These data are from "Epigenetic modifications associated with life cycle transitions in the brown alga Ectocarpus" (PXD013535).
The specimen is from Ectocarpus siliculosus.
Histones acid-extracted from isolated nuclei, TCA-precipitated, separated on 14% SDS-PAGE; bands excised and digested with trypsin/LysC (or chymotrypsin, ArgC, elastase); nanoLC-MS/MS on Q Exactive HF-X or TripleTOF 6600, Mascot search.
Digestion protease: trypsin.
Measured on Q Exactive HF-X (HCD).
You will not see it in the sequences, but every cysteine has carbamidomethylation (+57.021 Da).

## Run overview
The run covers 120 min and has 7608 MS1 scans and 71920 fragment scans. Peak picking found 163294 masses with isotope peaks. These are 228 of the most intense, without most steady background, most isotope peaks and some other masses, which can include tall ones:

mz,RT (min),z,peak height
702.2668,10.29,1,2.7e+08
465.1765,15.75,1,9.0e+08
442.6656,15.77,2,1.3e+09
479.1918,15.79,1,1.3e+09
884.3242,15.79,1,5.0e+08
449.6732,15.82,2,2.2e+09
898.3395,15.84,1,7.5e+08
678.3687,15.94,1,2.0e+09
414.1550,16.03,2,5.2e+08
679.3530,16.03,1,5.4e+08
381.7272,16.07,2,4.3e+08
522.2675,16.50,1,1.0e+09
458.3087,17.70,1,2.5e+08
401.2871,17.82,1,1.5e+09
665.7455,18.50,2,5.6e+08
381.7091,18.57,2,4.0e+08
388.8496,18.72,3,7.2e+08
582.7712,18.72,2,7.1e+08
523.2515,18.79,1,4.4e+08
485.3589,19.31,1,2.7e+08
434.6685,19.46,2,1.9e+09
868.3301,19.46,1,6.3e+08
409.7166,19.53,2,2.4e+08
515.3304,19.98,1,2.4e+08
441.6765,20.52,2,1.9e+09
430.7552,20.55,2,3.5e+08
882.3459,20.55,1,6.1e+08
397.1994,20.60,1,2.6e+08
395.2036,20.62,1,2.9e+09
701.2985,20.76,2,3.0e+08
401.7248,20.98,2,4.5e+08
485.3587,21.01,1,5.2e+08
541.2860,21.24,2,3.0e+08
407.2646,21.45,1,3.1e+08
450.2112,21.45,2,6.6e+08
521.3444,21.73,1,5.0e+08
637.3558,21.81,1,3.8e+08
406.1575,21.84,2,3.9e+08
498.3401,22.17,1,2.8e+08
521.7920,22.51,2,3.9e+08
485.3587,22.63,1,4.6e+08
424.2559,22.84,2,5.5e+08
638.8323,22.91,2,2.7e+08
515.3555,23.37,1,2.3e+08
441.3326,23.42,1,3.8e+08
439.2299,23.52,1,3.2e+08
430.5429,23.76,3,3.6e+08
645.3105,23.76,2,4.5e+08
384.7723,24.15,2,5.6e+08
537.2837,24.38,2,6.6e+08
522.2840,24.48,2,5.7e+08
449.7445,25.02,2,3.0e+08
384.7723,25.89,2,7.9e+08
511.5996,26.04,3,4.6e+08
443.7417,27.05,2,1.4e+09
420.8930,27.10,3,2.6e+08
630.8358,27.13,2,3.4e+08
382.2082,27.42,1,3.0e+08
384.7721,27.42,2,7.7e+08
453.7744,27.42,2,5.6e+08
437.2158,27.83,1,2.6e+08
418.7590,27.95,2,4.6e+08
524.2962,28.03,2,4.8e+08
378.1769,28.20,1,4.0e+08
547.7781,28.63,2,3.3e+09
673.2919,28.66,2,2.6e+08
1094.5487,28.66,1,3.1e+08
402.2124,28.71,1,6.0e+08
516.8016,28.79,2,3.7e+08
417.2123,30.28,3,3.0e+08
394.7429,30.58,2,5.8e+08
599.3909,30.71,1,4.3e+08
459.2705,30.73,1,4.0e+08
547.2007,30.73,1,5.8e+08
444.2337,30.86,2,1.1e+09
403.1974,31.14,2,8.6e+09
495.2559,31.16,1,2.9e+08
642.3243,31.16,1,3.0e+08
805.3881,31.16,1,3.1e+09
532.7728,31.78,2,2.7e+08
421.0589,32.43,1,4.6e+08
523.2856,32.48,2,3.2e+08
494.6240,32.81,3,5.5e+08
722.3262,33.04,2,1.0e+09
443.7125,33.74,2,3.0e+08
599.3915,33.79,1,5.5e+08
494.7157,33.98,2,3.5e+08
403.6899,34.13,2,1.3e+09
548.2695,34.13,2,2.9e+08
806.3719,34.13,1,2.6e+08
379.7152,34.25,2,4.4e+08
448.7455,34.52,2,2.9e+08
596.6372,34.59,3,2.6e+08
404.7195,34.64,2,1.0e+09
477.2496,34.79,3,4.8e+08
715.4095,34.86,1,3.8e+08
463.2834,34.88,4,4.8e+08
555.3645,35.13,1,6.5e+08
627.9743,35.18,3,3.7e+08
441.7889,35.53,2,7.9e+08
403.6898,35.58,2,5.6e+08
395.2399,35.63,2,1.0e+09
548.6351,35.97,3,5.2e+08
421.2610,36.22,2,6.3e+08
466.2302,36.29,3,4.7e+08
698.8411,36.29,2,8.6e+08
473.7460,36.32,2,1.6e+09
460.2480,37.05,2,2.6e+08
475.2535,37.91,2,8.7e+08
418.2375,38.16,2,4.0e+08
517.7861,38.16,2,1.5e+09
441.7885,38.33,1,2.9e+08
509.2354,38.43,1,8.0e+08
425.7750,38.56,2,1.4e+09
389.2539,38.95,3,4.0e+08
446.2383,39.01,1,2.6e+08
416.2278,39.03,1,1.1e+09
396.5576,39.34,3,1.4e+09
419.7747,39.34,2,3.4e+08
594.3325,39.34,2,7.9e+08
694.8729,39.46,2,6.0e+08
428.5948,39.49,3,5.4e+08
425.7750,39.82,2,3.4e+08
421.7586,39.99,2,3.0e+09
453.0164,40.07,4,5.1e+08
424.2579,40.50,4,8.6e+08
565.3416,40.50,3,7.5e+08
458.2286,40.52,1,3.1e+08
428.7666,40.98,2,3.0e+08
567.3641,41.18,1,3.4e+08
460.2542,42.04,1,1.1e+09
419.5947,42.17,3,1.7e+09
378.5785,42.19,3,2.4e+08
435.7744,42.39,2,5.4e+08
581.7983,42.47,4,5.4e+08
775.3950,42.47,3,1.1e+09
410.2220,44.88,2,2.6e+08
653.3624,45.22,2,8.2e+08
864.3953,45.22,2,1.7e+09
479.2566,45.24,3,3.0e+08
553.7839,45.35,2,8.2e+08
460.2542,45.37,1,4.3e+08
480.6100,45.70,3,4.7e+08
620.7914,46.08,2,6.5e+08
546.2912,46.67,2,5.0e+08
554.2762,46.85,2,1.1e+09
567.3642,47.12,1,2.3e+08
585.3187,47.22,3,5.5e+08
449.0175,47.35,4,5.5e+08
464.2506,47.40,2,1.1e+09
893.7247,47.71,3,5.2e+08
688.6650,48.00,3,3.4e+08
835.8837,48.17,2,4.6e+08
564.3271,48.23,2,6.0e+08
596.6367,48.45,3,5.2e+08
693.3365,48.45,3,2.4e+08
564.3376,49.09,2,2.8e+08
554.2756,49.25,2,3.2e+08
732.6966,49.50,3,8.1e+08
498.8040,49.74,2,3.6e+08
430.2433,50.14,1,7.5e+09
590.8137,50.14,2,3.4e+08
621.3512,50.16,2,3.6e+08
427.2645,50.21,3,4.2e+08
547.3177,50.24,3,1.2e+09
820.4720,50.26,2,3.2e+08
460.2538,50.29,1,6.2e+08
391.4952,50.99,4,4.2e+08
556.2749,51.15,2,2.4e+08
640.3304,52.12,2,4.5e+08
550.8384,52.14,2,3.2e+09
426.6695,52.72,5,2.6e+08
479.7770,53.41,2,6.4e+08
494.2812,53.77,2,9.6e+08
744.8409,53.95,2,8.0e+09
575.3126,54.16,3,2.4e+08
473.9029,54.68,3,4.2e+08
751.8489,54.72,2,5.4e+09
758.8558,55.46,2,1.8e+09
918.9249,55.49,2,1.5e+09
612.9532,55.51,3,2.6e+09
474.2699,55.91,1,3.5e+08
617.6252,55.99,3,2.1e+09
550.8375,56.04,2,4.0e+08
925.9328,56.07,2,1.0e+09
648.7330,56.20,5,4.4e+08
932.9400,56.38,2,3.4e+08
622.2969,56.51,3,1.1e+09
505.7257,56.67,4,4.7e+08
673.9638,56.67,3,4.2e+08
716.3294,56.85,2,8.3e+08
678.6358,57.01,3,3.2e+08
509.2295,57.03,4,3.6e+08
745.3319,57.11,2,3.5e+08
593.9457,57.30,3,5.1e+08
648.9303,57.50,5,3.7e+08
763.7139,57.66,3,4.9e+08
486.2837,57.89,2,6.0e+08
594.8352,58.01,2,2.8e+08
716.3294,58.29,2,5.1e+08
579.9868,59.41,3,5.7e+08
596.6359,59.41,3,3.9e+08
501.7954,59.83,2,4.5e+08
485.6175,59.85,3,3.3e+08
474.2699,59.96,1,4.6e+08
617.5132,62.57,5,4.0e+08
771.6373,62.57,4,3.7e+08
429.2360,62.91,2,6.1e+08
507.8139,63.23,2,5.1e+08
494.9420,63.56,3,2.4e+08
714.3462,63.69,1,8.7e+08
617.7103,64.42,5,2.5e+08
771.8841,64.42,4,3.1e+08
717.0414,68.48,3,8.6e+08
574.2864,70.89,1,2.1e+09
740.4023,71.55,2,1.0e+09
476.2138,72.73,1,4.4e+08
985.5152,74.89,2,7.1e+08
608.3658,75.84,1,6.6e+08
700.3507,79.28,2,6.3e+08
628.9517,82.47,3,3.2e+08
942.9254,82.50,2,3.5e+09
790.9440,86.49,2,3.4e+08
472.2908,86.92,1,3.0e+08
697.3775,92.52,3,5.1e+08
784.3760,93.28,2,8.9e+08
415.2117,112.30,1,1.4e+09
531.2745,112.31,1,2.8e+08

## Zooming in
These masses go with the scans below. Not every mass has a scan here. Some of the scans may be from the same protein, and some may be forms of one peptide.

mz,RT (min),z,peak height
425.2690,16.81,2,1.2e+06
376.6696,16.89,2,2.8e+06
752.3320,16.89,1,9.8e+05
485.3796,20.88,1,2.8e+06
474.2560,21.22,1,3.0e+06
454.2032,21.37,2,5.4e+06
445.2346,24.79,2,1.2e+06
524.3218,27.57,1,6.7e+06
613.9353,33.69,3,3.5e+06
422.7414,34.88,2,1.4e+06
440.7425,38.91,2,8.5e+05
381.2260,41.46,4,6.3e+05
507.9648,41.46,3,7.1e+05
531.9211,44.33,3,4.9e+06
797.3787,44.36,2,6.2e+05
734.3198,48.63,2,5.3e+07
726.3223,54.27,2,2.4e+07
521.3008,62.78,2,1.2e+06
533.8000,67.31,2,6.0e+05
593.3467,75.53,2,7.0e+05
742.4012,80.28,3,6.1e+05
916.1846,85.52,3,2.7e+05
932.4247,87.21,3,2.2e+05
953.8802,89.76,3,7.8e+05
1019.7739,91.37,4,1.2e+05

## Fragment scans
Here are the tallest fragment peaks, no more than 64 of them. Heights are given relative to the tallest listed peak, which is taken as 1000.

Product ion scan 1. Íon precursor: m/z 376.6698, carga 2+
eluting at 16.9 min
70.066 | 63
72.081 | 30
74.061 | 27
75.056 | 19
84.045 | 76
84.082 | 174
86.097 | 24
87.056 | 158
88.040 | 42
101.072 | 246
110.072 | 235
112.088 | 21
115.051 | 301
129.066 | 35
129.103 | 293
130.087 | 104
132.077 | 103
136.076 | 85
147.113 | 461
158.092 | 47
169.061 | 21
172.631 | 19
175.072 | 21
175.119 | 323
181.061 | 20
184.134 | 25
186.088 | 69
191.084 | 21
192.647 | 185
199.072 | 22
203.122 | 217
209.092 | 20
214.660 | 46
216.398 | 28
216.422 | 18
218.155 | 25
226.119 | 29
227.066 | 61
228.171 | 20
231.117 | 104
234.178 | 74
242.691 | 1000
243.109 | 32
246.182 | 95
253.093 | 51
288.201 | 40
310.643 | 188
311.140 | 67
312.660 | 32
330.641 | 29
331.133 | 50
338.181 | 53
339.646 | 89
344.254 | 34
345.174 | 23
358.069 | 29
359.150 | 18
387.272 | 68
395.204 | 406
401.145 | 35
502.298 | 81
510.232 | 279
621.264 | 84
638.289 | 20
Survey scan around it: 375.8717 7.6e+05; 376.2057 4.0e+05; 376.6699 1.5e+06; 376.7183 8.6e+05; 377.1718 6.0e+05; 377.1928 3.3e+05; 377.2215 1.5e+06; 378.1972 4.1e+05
Fragment matches:
395.204 → y3
175.119 → y1
115.051 → b2
510.232 → y4
101.072 → immonium Q
310.643 → y5-H2O++
87.056 → a2
339.646 → y6-NH3++
136.076 → immonium Y
621.264 → y5-NH3
84.045 → immonium Q-NH3
338.181 → y2
158.092 → y1-NH3
88.040 → immonium D
243.109 → b3
112.088 → immonium R-NH3
638.289 → y5
Assignment: GGQDGYR
Posterior probability: 99%
From: Plectin/eS10 N-terminal domain-containing protein (Esi_0071_0067, D7G639)

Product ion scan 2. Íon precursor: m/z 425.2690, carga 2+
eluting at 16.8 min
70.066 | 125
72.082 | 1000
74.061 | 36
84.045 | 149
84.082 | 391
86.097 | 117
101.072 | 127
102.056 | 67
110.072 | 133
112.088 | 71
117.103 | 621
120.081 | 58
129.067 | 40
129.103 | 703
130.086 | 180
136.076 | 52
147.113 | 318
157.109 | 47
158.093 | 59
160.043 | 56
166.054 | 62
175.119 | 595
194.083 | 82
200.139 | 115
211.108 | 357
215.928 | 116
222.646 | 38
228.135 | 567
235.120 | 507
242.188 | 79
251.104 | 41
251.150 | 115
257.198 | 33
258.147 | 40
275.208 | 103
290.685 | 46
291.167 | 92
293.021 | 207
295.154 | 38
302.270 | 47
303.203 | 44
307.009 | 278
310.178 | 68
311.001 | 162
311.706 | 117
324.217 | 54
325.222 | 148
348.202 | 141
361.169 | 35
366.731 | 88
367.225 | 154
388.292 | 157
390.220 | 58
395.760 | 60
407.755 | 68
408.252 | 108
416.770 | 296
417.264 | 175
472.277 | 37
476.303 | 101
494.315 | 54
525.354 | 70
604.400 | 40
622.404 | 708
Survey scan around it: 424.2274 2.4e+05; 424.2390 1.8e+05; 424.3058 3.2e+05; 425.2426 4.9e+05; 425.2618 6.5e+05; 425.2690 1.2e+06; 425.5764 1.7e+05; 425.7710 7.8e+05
Fragment matches:
72.082 → immonium V
622.404 → y5
129.103 → y1-H2O
228.135 → b2
84.082 → immonium K-NH3
211.108 → b2-NH3
147.113 → y1
130.086 → y1-NH3
388.292 → y3
367.225 → y6-NH3++
84.045 → immonium Q-NH3
348.202 → PHL internal
110.072 → immonium H
101.072 → immonium Q
70.066 → immonium P
86.097 → immonium L/I
311.706 → y5++
200.139 → a2
275.208 → y2
525.354 → y4
257.198 → y2-H2O
Assignment: VQPHLKK
Posterior probability: 98%
From: Dynein heavy chain (DYHC14, D7FT69)

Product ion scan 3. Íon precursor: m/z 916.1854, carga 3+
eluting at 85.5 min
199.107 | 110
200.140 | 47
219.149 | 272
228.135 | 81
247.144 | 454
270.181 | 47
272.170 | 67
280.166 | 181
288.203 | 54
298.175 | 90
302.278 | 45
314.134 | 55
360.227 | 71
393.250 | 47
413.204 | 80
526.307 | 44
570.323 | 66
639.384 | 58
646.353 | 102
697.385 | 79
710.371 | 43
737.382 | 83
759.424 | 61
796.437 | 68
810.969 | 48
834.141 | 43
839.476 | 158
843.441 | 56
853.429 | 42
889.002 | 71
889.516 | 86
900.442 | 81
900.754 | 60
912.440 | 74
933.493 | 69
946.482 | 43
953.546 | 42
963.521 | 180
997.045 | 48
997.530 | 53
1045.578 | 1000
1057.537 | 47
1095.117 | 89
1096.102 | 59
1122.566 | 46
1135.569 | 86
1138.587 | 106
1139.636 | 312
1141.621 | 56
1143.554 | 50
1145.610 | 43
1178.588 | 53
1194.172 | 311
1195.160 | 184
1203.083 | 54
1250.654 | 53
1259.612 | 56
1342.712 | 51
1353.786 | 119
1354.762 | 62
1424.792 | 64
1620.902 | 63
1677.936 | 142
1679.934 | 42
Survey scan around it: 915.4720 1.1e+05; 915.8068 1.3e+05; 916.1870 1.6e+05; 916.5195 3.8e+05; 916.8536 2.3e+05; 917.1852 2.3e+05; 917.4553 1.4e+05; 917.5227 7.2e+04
Fragment matches:
1045.578 → y20++
247.144 → b2
1139.636 → y10
1194.172 → y23++
219.149 → a2
280.166 → PTV-H2O internal
839.476 → y16++
1677.936 → y16
1353.786 → y12
199.107 → PT internal
298.175 → PTV internal
1095.117 → y21++
413.204 → VPSE internal
697.385 → y6-NH3
889.002 → y17++
360.227 → b3
796.437 → y23+++
272.170 → y2
570.323 → y10++
1424.792 → y13
1620.902 → y15
639.384 → b6-H2O
843.441 → y7
314.134 → PSE internal
810.969 → y15++
997.045 → y19++
200.140 → AK internal
834.141 → y24+++
953.546 → y18++
Assignment: FVLPTVPSEVGPVATLPAKEESILPR
Posterior probability: 99%
From: Ribosome biogenesis regulatory protein (Esi_0017_0148, D7FMN3)

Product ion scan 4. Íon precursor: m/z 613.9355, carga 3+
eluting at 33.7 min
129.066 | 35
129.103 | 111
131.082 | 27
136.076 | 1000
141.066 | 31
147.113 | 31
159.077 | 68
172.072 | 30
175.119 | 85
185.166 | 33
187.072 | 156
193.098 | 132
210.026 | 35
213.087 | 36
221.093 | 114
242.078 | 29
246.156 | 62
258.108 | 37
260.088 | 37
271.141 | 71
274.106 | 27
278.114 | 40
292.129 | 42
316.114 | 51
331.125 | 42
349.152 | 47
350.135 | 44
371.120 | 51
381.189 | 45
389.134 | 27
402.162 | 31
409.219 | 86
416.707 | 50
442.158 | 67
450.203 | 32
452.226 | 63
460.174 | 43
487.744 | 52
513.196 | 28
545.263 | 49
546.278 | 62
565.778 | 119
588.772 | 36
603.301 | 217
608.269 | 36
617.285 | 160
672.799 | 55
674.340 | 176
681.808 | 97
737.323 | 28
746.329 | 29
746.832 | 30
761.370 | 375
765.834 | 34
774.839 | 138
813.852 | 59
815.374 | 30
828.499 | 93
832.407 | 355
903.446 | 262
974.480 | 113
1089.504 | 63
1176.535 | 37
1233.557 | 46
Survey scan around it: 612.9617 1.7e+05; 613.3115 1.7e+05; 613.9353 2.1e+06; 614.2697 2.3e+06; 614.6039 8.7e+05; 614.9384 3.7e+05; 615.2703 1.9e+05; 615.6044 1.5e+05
Fragment matches:
136.076 → immonium Y
761.370 → y7
832.407 → y8
903.446 → y9
603.301 → y5
674.340 → y6
617.285 → y13++
187.072 → GE internal
774.839 → y16++
193.098 → GY-CO internal
221.093 → GY internal
974.480 → y10
681.808 → y14++
409.219 → y3
175.119 → y1
159.077 → AS internal
452.226 → y9++
1089.504 → y11
246.156 → y2
546.278 → y4
672.799 → y14-H2O++
487.744 → y10++
316.114 → GEE internal
416.707 → y8++
545.263 → y11++
349.152 → b4
1233.557 → y13
381.189 → y7++
350.135 → YGE internal
331.125 → GSDA internal
292.129 → b3
278.114 → GYG internal
258.108 → DAA internal
260.088 → GSD internal
1176.535 → y12
588.772 → y12++
129.066 → b2
765.834 → y16-H2O++
141.066 → AS-H2O internal
815.374 → y8-NH3
746.832 → y15++ iso1
746.329 → y15++
242.078 → GSD-H2O internal
737.323 → y15-H2O++
274.106 → EGS internal
389.134 → EGSD internal
131.082 → AS-CO internal
Assignment: AGYGEEGSDAAASAGHYAR
Posterior probability: 99%
From: protein disulfide-isomerase (Pdi1, D8LR34)

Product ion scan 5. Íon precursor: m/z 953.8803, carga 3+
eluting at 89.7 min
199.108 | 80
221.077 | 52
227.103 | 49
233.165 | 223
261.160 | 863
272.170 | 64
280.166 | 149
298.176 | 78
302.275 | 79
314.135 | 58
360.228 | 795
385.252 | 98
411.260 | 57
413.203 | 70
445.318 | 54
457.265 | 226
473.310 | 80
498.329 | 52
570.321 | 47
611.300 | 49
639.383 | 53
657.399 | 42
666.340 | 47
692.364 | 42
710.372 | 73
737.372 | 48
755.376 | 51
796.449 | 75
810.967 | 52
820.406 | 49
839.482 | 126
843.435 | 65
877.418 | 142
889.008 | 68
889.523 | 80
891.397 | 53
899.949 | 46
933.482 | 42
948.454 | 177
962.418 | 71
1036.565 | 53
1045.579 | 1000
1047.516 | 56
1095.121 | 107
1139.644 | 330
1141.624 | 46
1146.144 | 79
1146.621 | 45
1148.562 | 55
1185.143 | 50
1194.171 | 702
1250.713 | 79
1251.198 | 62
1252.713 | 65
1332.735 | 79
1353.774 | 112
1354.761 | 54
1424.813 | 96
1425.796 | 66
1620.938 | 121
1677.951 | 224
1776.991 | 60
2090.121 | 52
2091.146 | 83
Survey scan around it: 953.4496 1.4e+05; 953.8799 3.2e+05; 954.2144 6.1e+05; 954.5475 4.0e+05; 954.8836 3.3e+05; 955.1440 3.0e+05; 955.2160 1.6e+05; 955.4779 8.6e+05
Against scan 3, this peptide measures about 113.08 Da heavier. The peaks in common include that scan's y13, y15++, y16, y16++, y17++, y20++, y21++ and y23++. Shifted by that mass: that scan's b2 to 360.228 (b3 here), b3 to 473.310 (b4 here).
Fragment matches:
1045.579 → y20++
261.160 → b2
360.228 → b3
1194.171 → y23++
1139.644 → y10
1677.951 → y16
233.165 → a2
280.166 → PTV-H2O internal
839.482 → y16++
1620.938 → y15
1353.774 → y12
1095.121 → y21++
385.252 → y3
1424.813 → y13
473.310 → b4
199.108 → PT internal
1250.713 → y24++
298.176 → PTV internal
413.203 → VPSE internal
889.008 → y17++
1252.713 → y11
272.170 → y2
1776.991 → y17
314.135 → PSE internal
411.260 → VLPT internal
445.318 → a4
1036.565 → y20-H2O++
810.967 → y15++
2090.121 → y20
1185.143 → y23-H2O++
611.300 → PTVPSE internal
570.321 → y10++
Assignment: LFVLPTVPSEVGPVATLPAKEESILPR
Posterior probability: 99%
From: Ribosome biogenesis regulatory protein (Esi_0017_0148, D7FMN3)

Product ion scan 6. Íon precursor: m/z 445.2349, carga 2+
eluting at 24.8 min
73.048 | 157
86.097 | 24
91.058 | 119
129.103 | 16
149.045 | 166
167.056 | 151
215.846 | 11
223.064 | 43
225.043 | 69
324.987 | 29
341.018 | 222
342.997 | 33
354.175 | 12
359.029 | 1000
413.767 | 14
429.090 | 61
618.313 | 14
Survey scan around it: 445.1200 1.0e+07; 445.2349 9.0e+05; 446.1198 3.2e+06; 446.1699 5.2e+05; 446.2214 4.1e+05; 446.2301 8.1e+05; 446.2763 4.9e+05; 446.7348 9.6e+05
Fragment matches:
86.097 → immonium L/I
129.103 → y1-H2O
618.313 → y6
Assignment: ASLEEAAAK
Posterior probability: 60%
From: protein disulfide-isomerase (Pdi1, D8LR34), if the peptide is right

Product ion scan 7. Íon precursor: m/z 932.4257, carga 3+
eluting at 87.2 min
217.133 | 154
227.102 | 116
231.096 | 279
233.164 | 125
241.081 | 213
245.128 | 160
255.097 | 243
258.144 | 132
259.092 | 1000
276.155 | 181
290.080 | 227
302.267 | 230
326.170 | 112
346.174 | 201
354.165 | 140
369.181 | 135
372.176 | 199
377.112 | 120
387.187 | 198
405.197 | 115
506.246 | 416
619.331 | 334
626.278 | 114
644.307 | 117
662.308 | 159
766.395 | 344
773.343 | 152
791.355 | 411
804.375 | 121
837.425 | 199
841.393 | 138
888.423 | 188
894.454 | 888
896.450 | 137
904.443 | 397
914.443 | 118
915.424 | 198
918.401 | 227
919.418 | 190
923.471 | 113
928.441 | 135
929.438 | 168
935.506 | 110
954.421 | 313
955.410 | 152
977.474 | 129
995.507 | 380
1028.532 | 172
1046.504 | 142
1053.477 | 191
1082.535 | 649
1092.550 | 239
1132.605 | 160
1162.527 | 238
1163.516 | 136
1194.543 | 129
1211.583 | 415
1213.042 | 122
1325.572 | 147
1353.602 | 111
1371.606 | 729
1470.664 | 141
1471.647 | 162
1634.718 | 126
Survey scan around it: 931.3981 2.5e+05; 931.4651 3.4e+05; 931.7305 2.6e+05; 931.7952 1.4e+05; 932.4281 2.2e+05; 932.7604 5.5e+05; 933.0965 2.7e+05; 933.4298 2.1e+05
Fragment matches: -
Assignment: unknown

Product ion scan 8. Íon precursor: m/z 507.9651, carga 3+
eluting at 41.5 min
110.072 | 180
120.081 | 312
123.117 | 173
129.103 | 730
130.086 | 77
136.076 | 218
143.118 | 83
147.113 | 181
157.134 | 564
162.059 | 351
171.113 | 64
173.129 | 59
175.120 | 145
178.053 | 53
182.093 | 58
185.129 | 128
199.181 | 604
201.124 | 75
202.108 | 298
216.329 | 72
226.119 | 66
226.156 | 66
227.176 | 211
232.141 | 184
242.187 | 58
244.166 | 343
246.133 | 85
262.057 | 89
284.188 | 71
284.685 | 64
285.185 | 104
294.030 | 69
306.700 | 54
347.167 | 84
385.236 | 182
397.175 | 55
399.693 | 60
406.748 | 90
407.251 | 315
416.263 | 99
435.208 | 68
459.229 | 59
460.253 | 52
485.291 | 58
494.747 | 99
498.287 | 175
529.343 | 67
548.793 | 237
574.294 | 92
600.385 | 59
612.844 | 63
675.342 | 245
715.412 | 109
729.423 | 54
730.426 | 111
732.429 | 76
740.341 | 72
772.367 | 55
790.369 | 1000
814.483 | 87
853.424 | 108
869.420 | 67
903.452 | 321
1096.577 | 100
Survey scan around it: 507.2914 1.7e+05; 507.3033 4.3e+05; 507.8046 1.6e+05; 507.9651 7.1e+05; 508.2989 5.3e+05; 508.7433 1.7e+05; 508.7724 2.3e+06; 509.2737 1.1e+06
Fragment matches:
129.103 → y1-H2O
157.134 → a2
244.166 → y2
548.793 → y9++
136.076 → immonium Y
147.113 → y1
110.072 → immonium H
185.129 → b2
1096.577 → y9
814.483 → b7
130.086 → y1-NH3
740.341 → PQYVDH internal
226.156 → y2-H2O
612.844 → y10++
Assignment: AIIKPQYVDHIPK
Posterior probability: 99%
From: RNase L inhibitor-like protein (Esi_0010_0135, D8LC25)

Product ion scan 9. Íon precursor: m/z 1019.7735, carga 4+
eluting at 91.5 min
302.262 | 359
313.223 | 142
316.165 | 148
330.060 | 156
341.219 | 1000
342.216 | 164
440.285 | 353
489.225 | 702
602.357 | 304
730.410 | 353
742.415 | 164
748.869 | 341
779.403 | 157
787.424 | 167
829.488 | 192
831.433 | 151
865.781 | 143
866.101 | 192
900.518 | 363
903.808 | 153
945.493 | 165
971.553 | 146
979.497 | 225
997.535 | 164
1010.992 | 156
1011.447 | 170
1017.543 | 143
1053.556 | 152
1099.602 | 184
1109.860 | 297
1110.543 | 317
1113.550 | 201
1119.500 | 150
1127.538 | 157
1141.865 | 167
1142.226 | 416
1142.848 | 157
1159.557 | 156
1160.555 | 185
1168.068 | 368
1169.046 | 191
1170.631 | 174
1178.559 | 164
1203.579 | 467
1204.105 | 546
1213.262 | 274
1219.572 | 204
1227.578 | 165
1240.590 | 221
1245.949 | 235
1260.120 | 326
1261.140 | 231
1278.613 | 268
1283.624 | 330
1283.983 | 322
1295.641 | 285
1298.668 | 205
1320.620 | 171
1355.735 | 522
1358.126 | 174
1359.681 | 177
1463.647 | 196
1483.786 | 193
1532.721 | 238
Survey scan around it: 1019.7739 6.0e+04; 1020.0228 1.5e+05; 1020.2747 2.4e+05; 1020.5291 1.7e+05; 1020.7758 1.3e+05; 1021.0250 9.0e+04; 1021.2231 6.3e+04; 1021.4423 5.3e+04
Fragment matches:
341.219 → b3
1355.735 → y13
1203.579 → y22++
1168.068 → y21++
900.518 → y8
730.410 → y6
440.285 → b4
1283.624 → y35+++
1260.120 → y23++
1110.543 → y20++
602.357 → y5
1295.641 → y24++
1245.949 → y34+++
1240.590 → b22++
829.488 → y7
1099.602 → y10
1359.681 → y25++
1170.631 → y11
997.535 → b9-H2O
742.415 → y14++
779.403 → b14++
1159.557 → y21-NH3++
971.553 → y9
313.223 → a3
Assignment: NLLVVNPHQVDEQALADDSEEYLKGQAQAAVQSLINR
Posterior probability: 90%
From: Ribosome biogenesis regulatory protein (Esi_0017_0148, D7FMN3)

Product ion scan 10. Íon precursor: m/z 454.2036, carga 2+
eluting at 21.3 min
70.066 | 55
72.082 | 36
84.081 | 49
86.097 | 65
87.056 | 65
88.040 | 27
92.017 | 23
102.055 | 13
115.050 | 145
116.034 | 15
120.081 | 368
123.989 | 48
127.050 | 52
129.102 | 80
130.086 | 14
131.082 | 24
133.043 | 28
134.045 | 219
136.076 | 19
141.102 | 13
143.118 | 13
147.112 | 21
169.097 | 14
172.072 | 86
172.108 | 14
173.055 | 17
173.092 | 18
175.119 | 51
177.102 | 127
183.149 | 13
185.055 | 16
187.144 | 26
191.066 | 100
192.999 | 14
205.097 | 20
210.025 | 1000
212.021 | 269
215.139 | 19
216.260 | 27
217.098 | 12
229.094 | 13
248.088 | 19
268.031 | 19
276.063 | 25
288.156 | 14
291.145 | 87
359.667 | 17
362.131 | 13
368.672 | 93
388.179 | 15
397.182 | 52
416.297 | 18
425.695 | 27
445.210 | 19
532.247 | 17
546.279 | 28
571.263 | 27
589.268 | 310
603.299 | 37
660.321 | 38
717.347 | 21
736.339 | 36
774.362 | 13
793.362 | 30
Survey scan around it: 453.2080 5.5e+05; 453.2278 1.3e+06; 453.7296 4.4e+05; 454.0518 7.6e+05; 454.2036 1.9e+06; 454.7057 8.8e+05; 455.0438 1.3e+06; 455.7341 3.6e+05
Fragment matches:
120.081 → immonium F
589.268 → y7
134.045 → y1
115.050 → b2
177.102 → GF-CO internal
191.066 → y2
368.672 → y8++
172.072 → b3
87.056 → a2
397.182 → y9++
660.321 → b8
603.299 → b7
736.339 → y8
793.362 → y9
546.279 → b6
571.263 → y7-H2O
425.695 → y10++
88.040 → immonium D
717.347 → b9
205.097 → GF internal
248.088 → y3
359.667 → y8-H2O++
173.055 → y2-H2O
532.247 → y6
116.034 → y1-H2O
388.179 → y9-H2O++
362.131 → y5
229.094 → GGGG internal
774.362 → b10
Assignment: GGGFGR[Methyl]GGGGD
Posterior probability: 98%
From: Plectin/eS10 N-terminal domain-containing protein (Esi_0071_0067, D7G639)

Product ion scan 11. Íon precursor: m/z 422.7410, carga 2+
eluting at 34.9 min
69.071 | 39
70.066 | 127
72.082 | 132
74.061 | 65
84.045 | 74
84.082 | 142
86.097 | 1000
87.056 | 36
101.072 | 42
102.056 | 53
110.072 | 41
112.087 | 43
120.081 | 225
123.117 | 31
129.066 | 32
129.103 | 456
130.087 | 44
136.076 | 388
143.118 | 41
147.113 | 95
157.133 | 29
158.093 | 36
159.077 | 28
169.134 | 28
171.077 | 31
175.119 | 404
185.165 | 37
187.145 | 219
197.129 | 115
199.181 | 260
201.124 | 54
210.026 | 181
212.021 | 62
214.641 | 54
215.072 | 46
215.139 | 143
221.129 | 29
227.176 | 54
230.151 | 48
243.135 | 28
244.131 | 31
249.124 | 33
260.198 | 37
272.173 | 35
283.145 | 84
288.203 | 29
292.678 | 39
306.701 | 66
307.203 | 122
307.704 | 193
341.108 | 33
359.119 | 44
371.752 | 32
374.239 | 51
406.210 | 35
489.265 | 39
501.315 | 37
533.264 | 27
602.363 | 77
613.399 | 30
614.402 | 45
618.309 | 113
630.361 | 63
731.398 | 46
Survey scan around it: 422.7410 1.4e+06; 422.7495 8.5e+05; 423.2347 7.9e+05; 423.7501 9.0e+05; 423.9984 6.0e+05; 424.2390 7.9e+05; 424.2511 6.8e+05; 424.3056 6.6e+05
Fragment matches:
86.097 → immonium L/I
129.103 → y1-H2O
199.181 → a2
84.082 → immonium K-NH3
618.309 → y5
147.113 → y1
84.045 → immonium E-H2O
227.176 → b2
102.056 → immonium E
374.239 → y3
731.398 → y6
359.119 → EDN internal
130.087 → y1-NH3
489.265 → y4
260.198 → y2
87.056 → immonium N
341.108 → EDN-H2O internal
Assignment: ILEDNLK
Posterior probability: 90%
From: RNase L inhibitor-like protein (Esi_0010_0135, D8LC25)

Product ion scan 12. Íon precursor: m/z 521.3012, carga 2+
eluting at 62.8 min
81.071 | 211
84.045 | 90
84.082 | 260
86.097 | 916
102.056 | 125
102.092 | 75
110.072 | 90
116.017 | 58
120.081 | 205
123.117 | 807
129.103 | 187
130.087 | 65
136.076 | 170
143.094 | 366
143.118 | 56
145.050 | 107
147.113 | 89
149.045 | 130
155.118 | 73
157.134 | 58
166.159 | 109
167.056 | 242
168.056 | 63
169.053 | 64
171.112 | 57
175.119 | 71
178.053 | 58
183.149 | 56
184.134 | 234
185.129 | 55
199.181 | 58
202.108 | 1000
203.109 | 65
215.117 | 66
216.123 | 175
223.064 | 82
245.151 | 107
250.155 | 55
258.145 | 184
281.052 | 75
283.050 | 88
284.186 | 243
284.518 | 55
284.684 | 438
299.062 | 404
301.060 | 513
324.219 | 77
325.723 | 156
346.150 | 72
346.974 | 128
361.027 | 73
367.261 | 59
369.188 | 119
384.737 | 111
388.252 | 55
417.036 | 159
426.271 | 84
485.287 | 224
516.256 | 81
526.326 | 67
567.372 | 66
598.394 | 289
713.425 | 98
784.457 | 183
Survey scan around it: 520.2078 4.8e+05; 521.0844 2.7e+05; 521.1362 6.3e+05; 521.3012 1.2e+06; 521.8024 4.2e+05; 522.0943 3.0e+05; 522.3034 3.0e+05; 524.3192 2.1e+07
Fragment matches:
86.097 → immonium L/I
598.394 → y6
84.082 → immonium K-NH3
129.103 → y1-H2O
258.145 → b3
784.457 → y8
713.425 → y7
147.113 → y1
130.087 → y1-NH3
388.252 → y4
Assignment: SGLADPLAGLK
Posterior probability: 99%
From: protein disulfide-isomerase (Pdi1, D8LR34)

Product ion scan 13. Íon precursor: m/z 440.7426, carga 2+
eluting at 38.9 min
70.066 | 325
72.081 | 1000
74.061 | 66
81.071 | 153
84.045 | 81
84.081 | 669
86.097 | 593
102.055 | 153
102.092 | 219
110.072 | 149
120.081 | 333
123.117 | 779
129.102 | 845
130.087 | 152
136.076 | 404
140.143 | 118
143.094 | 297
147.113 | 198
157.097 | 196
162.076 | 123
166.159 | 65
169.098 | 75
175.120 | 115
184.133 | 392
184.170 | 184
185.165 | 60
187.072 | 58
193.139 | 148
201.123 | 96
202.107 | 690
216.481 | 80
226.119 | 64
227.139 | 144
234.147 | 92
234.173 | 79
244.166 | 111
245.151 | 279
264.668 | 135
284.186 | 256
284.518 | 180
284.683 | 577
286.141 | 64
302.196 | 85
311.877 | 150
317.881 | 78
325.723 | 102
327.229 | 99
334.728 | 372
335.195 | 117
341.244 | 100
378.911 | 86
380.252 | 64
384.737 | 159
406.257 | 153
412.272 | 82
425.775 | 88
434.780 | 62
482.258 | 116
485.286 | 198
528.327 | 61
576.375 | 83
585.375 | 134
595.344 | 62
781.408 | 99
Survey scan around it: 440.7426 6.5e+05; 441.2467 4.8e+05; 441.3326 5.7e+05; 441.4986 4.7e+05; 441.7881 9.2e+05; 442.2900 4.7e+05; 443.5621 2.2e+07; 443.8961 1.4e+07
Fragment matches:
72.081 → immonium V
129.102 → a2
84.081 → immonium K-NH3
86.097 → immonium L/I
120.081 → immonium F
147.113 → y1
157.097 → b2
102.055 → immonium E
130.087 → y1-NH3
335.195 → y3
482.258 → y4
781.408 → y7
234.147 → y2
84.045 → immonium E-H2O
74.061 → immonium T
286.141 → b3
595.344 → y5
Assignment: VGEIFTSK
Posterior probability: 99%
From: RNase L inhibitor-like protein (Esi_0010_0135, D8LC25)

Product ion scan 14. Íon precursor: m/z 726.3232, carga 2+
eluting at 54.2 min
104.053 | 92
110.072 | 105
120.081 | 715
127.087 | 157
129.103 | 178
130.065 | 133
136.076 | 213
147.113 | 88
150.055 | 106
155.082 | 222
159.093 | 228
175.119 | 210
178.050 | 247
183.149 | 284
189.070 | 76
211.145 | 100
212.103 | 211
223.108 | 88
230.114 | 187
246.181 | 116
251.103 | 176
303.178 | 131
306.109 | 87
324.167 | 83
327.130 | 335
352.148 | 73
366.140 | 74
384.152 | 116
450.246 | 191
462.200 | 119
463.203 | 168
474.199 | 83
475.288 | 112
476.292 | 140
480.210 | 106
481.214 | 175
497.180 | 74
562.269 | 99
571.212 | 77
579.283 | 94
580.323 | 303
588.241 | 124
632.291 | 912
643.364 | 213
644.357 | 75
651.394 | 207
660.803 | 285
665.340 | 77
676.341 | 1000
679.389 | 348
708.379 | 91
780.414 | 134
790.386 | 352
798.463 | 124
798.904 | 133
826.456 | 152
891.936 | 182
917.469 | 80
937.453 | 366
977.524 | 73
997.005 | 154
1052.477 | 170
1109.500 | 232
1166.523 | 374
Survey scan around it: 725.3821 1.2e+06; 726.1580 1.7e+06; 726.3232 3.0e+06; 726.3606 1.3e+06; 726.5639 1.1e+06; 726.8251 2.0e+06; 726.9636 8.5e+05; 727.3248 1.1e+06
Fragment matches:
676.341 → y5
632.291 → y11++
120.081 → immonium F
1166.523 → y10
937.453 → y7
790.386 → y6
327.130 → PGGD internal
660.803 → y12++
1109.500 → y9
155.082 → GP internal
212.103 → NP internal
175.119 → y1
450.246 → y3
1052.477 → y8
127.087 → GP-CO internal
303.178 → y2
588.241 → PGGDFN internal
104.053 → immonium M
474.199 → DFNP internal
189.070 → b2
497.180 → b6-H2O
Assignment: MGPGGDFNPEFQR
Posterior probability: 99%
From: Plectin/eS10 N-terminal domain-containing protein (Esi_0071_0067, D7G639)

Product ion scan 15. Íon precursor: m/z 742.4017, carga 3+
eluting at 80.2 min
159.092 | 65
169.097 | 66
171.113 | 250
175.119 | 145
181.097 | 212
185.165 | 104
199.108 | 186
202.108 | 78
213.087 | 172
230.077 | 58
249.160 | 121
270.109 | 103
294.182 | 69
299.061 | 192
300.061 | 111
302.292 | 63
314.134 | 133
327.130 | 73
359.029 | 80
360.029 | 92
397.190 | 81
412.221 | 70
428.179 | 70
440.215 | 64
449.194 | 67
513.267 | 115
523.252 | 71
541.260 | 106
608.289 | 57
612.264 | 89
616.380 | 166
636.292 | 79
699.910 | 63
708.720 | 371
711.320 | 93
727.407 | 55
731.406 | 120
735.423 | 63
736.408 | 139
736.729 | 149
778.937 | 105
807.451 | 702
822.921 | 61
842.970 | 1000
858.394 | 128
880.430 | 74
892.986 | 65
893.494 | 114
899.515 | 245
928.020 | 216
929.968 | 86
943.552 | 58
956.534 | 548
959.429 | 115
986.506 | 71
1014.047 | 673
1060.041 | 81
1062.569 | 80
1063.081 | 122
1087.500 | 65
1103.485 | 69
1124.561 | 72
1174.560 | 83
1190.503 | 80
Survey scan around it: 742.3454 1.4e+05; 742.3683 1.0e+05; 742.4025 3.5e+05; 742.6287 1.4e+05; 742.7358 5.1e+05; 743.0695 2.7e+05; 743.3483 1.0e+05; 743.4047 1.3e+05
Fragment matches:
842.970 → y17++
807.451 → y16++
1014.047 → y21++
956.534 → y20++
708.720 → y22+++
171.113 → a2
899.515 → y18++
928.020 → y19++
181.097 → b2-H2O
199.108 → b2
213.087 → PD internal
616.380 → y6
736.729 → precursor-NH3+++
175.119 → y1
736.408 → precursor-H2O+++
314.134 → b3
731.406 → y7
513.267 → a6
541.260 → b6
778.937 → y15++
270.109 → PDG internal
1062.569 → y22++
327.130 → PDGG internal
523.252 → b6-H2O
428.179 → b5
440.215 → PDGGL internal
735.423 → y14++
699.910 → y13++
943.552 → y9
230.077 → DGG internal
Assignment: TPDGGLAGSAGRLEVLDAVLASR
Posterior probability: 99%
From: protein disulfide-isomerase (Pdi1, D8LR34)

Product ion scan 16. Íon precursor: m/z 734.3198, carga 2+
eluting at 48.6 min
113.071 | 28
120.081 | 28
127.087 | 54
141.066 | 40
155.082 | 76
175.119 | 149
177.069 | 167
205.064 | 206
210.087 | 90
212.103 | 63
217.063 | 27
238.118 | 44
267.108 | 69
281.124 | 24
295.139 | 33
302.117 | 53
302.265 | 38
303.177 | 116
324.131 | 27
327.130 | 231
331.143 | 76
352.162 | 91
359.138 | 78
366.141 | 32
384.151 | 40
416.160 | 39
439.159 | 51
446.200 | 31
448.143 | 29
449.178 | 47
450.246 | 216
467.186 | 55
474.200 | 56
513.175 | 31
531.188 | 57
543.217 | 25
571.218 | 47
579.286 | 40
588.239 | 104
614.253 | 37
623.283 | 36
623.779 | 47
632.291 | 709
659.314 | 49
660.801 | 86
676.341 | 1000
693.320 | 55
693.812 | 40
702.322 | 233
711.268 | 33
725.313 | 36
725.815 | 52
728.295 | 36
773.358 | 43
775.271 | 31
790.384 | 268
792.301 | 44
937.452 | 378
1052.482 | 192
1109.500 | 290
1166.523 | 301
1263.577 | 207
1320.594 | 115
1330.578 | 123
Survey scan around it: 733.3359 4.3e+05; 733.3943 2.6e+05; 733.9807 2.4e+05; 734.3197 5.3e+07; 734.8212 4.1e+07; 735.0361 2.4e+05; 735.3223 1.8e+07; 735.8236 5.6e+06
Compared with scan 14, the neutral mass is about 15.99 Da heavier. Shared peaks include that scan's y5, y6, y7, y8, y9, y10, y11++ and y12++. Shifted by that mass: that scan's b2 to 205.064.
Fragment matches:
676.341 → y5
632.291 → y11++
937.452 → y7
1166.523 → y10
1109.500 → y9
790.384 → y6
702.322 → precursor-CH4SO++
327.130 → PGGD internal
450.246 → y3
1263.577 → y11
205.064 → b2
1052.482 → y8
177.069 → a2
175.119 → y1
303.177 → y2
1320.594 → y12
588.239 → PGGDFN internal
352.162 → b5-CH4SO
660.801 → y12++
359.138 → b4
155.082 → GP internal
331.143 → a4
212.103 → NP internal
531.188 → b6
474.200 → DFNP internal
467.186 → b6-CH4SO
127.087 → GP-CO internal
302.117 → b3
725.815 → precursor-H2O++ iso1
659.314 → y5-NH3
623.779 → y11-NH3++
792.301 → b8
238.118 → b3-CH4SO
773.358 → y6-NH3
579.286 → y4
141.066 → b2-CH4SO
416.160 → b5
614.253 → b7-CH4SO
623.283 → y11-H2O++
728.295 → b8-CH4SO
725.313 → precursor-H2O++
295.139 → b4-CH4SO
513.175 → b6-H2O
775.271 → b8-NH3
120.081 → immonium F
Assignment: M[Oxidation]GPGGDFNPEFQR
Posterior probability: 99%
From: Plectin/eS10 N-terminal domain-containing protein (Esi_0071_0067, D7G639)

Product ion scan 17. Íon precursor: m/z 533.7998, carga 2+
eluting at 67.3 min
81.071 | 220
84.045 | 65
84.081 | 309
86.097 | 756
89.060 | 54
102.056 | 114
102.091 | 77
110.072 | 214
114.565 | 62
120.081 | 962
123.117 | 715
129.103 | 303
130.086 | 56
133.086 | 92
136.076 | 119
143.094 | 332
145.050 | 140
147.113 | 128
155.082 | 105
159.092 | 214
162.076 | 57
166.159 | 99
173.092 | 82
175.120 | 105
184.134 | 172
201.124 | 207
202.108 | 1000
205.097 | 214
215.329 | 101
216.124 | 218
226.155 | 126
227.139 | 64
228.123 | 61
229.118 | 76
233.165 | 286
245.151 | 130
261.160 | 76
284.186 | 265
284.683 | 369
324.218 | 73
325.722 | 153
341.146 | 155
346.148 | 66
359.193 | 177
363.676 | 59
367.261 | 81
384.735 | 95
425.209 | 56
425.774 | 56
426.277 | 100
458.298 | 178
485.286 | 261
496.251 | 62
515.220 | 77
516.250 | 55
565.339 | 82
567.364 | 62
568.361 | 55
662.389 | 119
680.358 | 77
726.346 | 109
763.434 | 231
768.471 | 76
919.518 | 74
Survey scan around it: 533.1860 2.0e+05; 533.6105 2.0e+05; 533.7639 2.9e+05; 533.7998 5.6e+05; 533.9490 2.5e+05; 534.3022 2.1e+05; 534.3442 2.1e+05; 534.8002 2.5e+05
Fragment matches:
120.081 → immonium F
86.097 → immonium L/I
84.081 → immonium K-NH3
129.103 → y1-H2O
763.434 → y7
205.097 → b2
458.298 → y4
147.113 → y1
662.389 → y6
919.518 → y9
130.086 → y1-NH3
Assignment: FGVTGFPTLK
Posterior probability: 99%
From: protein disulfide-isomerase (Pdi1, D8LR34)

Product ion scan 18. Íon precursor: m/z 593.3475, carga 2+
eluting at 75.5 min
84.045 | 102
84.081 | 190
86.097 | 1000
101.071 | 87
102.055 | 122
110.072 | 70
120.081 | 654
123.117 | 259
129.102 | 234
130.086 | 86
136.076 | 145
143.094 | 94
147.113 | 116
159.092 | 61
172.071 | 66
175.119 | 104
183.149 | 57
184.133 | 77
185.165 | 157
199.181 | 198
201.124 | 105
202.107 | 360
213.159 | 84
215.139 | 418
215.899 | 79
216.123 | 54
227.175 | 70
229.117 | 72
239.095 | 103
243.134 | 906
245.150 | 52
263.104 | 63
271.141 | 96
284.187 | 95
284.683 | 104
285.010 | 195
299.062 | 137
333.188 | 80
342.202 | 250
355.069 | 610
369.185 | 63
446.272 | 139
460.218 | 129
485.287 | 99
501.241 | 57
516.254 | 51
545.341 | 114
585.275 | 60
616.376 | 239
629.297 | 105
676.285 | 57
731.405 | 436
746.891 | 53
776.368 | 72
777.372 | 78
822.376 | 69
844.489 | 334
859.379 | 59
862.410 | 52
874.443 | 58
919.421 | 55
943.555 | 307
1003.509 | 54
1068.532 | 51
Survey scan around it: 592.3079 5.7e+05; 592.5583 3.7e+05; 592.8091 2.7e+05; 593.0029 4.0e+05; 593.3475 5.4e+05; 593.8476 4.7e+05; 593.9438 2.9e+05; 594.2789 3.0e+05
Against scan 15, this peptide measures about 1039.50 Da lighter. Recurring here: scan 15's y1, y6, y7 and y9.
Fragment matches:
86.097 → immonium L/I
243.134 → b2
731.405 → y7
215.139 → a2
844.489 → y8
943.555 → y9
342.202 → b3
616.376 → y6
185.165 → VL-CO internal
446.272 → y4
102.055 → immonium E
545.341 → y5
201.124 → EV-CO internal
175.119 → y1
84.045 → immonium E-H2O
213.159 → VL internal
333.188 → y3
229.117 → EV internal
Assignment: LEVLDAVLASR
Posterior probability: 99%
From: protein disulfide-isomerase (Pdi1, D8LR34)

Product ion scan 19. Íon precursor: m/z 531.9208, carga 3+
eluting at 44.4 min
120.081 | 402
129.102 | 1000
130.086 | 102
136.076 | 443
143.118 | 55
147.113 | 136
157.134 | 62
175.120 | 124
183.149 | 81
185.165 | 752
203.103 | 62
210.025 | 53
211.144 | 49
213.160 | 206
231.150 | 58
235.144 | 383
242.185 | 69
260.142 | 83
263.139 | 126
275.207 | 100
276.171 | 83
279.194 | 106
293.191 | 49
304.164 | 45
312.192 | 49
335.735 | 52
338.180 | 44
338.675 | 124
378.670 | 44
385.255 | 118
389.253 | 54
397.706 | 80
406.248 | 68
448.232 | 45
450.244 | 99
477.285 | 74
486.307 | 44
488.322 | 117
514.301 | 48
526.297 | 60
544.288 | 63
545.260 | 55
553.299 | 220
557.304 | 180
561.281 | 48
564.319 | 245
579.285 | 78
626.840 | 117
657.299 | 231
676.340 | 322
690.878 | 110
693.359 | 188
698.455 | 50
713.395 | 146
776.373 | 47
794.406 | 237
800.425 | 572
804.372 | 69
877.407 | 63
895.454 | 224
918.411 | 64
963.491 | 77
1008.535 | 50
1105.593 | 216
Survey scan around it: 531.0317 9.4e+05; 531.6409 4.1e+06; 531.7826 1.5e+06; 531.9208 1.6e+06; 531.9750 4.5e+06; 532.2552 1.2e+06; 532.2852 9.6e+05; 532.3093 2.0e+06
Compared with scan 14, the neutral mass is about 142.11 Da heavier. Shared peaks include that scan's y1, y3 and y5.
Fragment matches:
120.081 → immonium F
676.340 → y5
657.299 → b7
338.675 → y5++
175.120 → y1
450.244 → y3
579.285 → y4
804.372 → b8
918.411 → b9
561.281 → y4-H2O
776.373 → a8
Assignment: K[Methyl]MGPGGDFNPEFQR
Posterior probability: 85%
From: Plectin/eS10 N-terminal domain-containing protein (Esi_0071_0067, D7G639)

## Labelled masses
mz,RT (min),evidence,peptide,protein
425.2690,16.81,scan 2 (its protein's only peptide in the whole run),VQPHLKK,DYHC14 (rests on one peptide)
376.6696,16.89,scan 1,GGQDGYR,Plectin/eS10 N-terminal domain-containing protein (D7G639)
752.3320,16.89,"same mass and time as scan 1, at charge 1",GGQDGYR,Plectin/eS10 N-terminal domain-containing protein (D7G639)
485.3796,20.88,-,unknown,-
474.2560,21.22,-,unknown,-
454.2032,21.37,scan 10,GGGFGR[Methyl]GGGGD,Plectin/eS10 N-terminal domain-containing protein (D7G639)
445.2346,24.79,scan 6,ASLEEAAAK (uncertain),"Pdi1, if the peptide is right"
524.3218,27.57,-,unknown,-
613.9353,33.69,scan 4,AGYGEEGSDAAASAGHYAR,Pdi1
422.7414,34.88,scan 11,ILEDNLK,RNase L inhibitor-like protein (D8LC25)
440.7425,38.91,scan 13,VGEIFTSK,RNase L inhibitor-like protein (D8LC25)
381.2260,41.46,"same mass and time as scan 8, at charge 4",AIIKPQYVDHIPK,RNase L inhibitor-like protein (D8LC25)
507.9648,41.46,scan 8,AIIKPQYVDHIPK,RNase L inhibitor-like protein (D8LC25)
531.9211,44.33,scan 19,K[Methyl]MGPGGDFNPEFQR,Plectin/eS10 N-terminal domain-containing protein (D7G639)
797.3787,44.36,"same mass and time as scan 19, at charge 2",K[Methyl]MGPGGDFNPEFQR,Plectin/eS10 N-terminal domain-containing protein (D7G639)
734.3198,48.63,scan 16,M[Oxidation]GPGGDFNPEFQR,Plectin/eS10 N-terminal domain-containing protein (D7G639)
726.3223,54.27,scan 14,MGPGGDFNPEFQR,Plectin/eS10 N-terminal domain-containing protein (D7G639)
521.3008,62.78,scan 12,SGLADPLAGLK,Pdi1
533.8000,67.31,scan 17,FGVTGFPTLK,Pdi1
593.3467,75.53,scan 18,LEVLDAVLASR,Pdi1
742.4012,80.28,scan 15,TPDGGLAGSAGRLEVLDAVLASR,Pdi1
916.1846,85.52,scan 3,FVLPTVPSEVGPVATLPAKEESILPR,Ribosome biogenesis regulatory protein (D7FMN3)
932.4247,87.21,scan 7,unknown,-
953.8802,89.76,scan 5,LFVLPTVPSEVGPVATLPAKEESILPR,Ribosome biogenesis regulatory protein (D7FMN3)
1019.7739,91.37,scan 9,NLLVVNPHQVDEQALADDSEEYLKGQAQAAVQSLINR,Ribosome biogenesis regulatory protein (D7FMN3)

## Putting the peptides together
- Scans 1, 10, 14, 16 and 19: 4 peptides of Plectin/eS10 N-terminal domain-containing protein (Esi_0071_0067, D7G639). These scans cover residues 128-148 and 150-160 of its 160 residues.
- Scans 3, 5 and 9: 3 peptides of Ribosome biogenesis regulatory protein (Esi_0017_0148, D7FMN3). These scans cover residues 36-99 of its 343 residues.
- Scans 4, 12, 15, 17 and 18: 5 peptides of protein disulfide-isomerase (Pdi1, D8LR34). These scans cover residues 215-224, 258-291 and 301-319 of its 391 residues. Scan 6 may belong here too.
- Scans 8, 11 and 13: 3 peptides of RNase L inhibitor-like protein (Esi_0010_0135, D8LC25). These scans cover residues 126-145 and 151-158 of its 593 residues.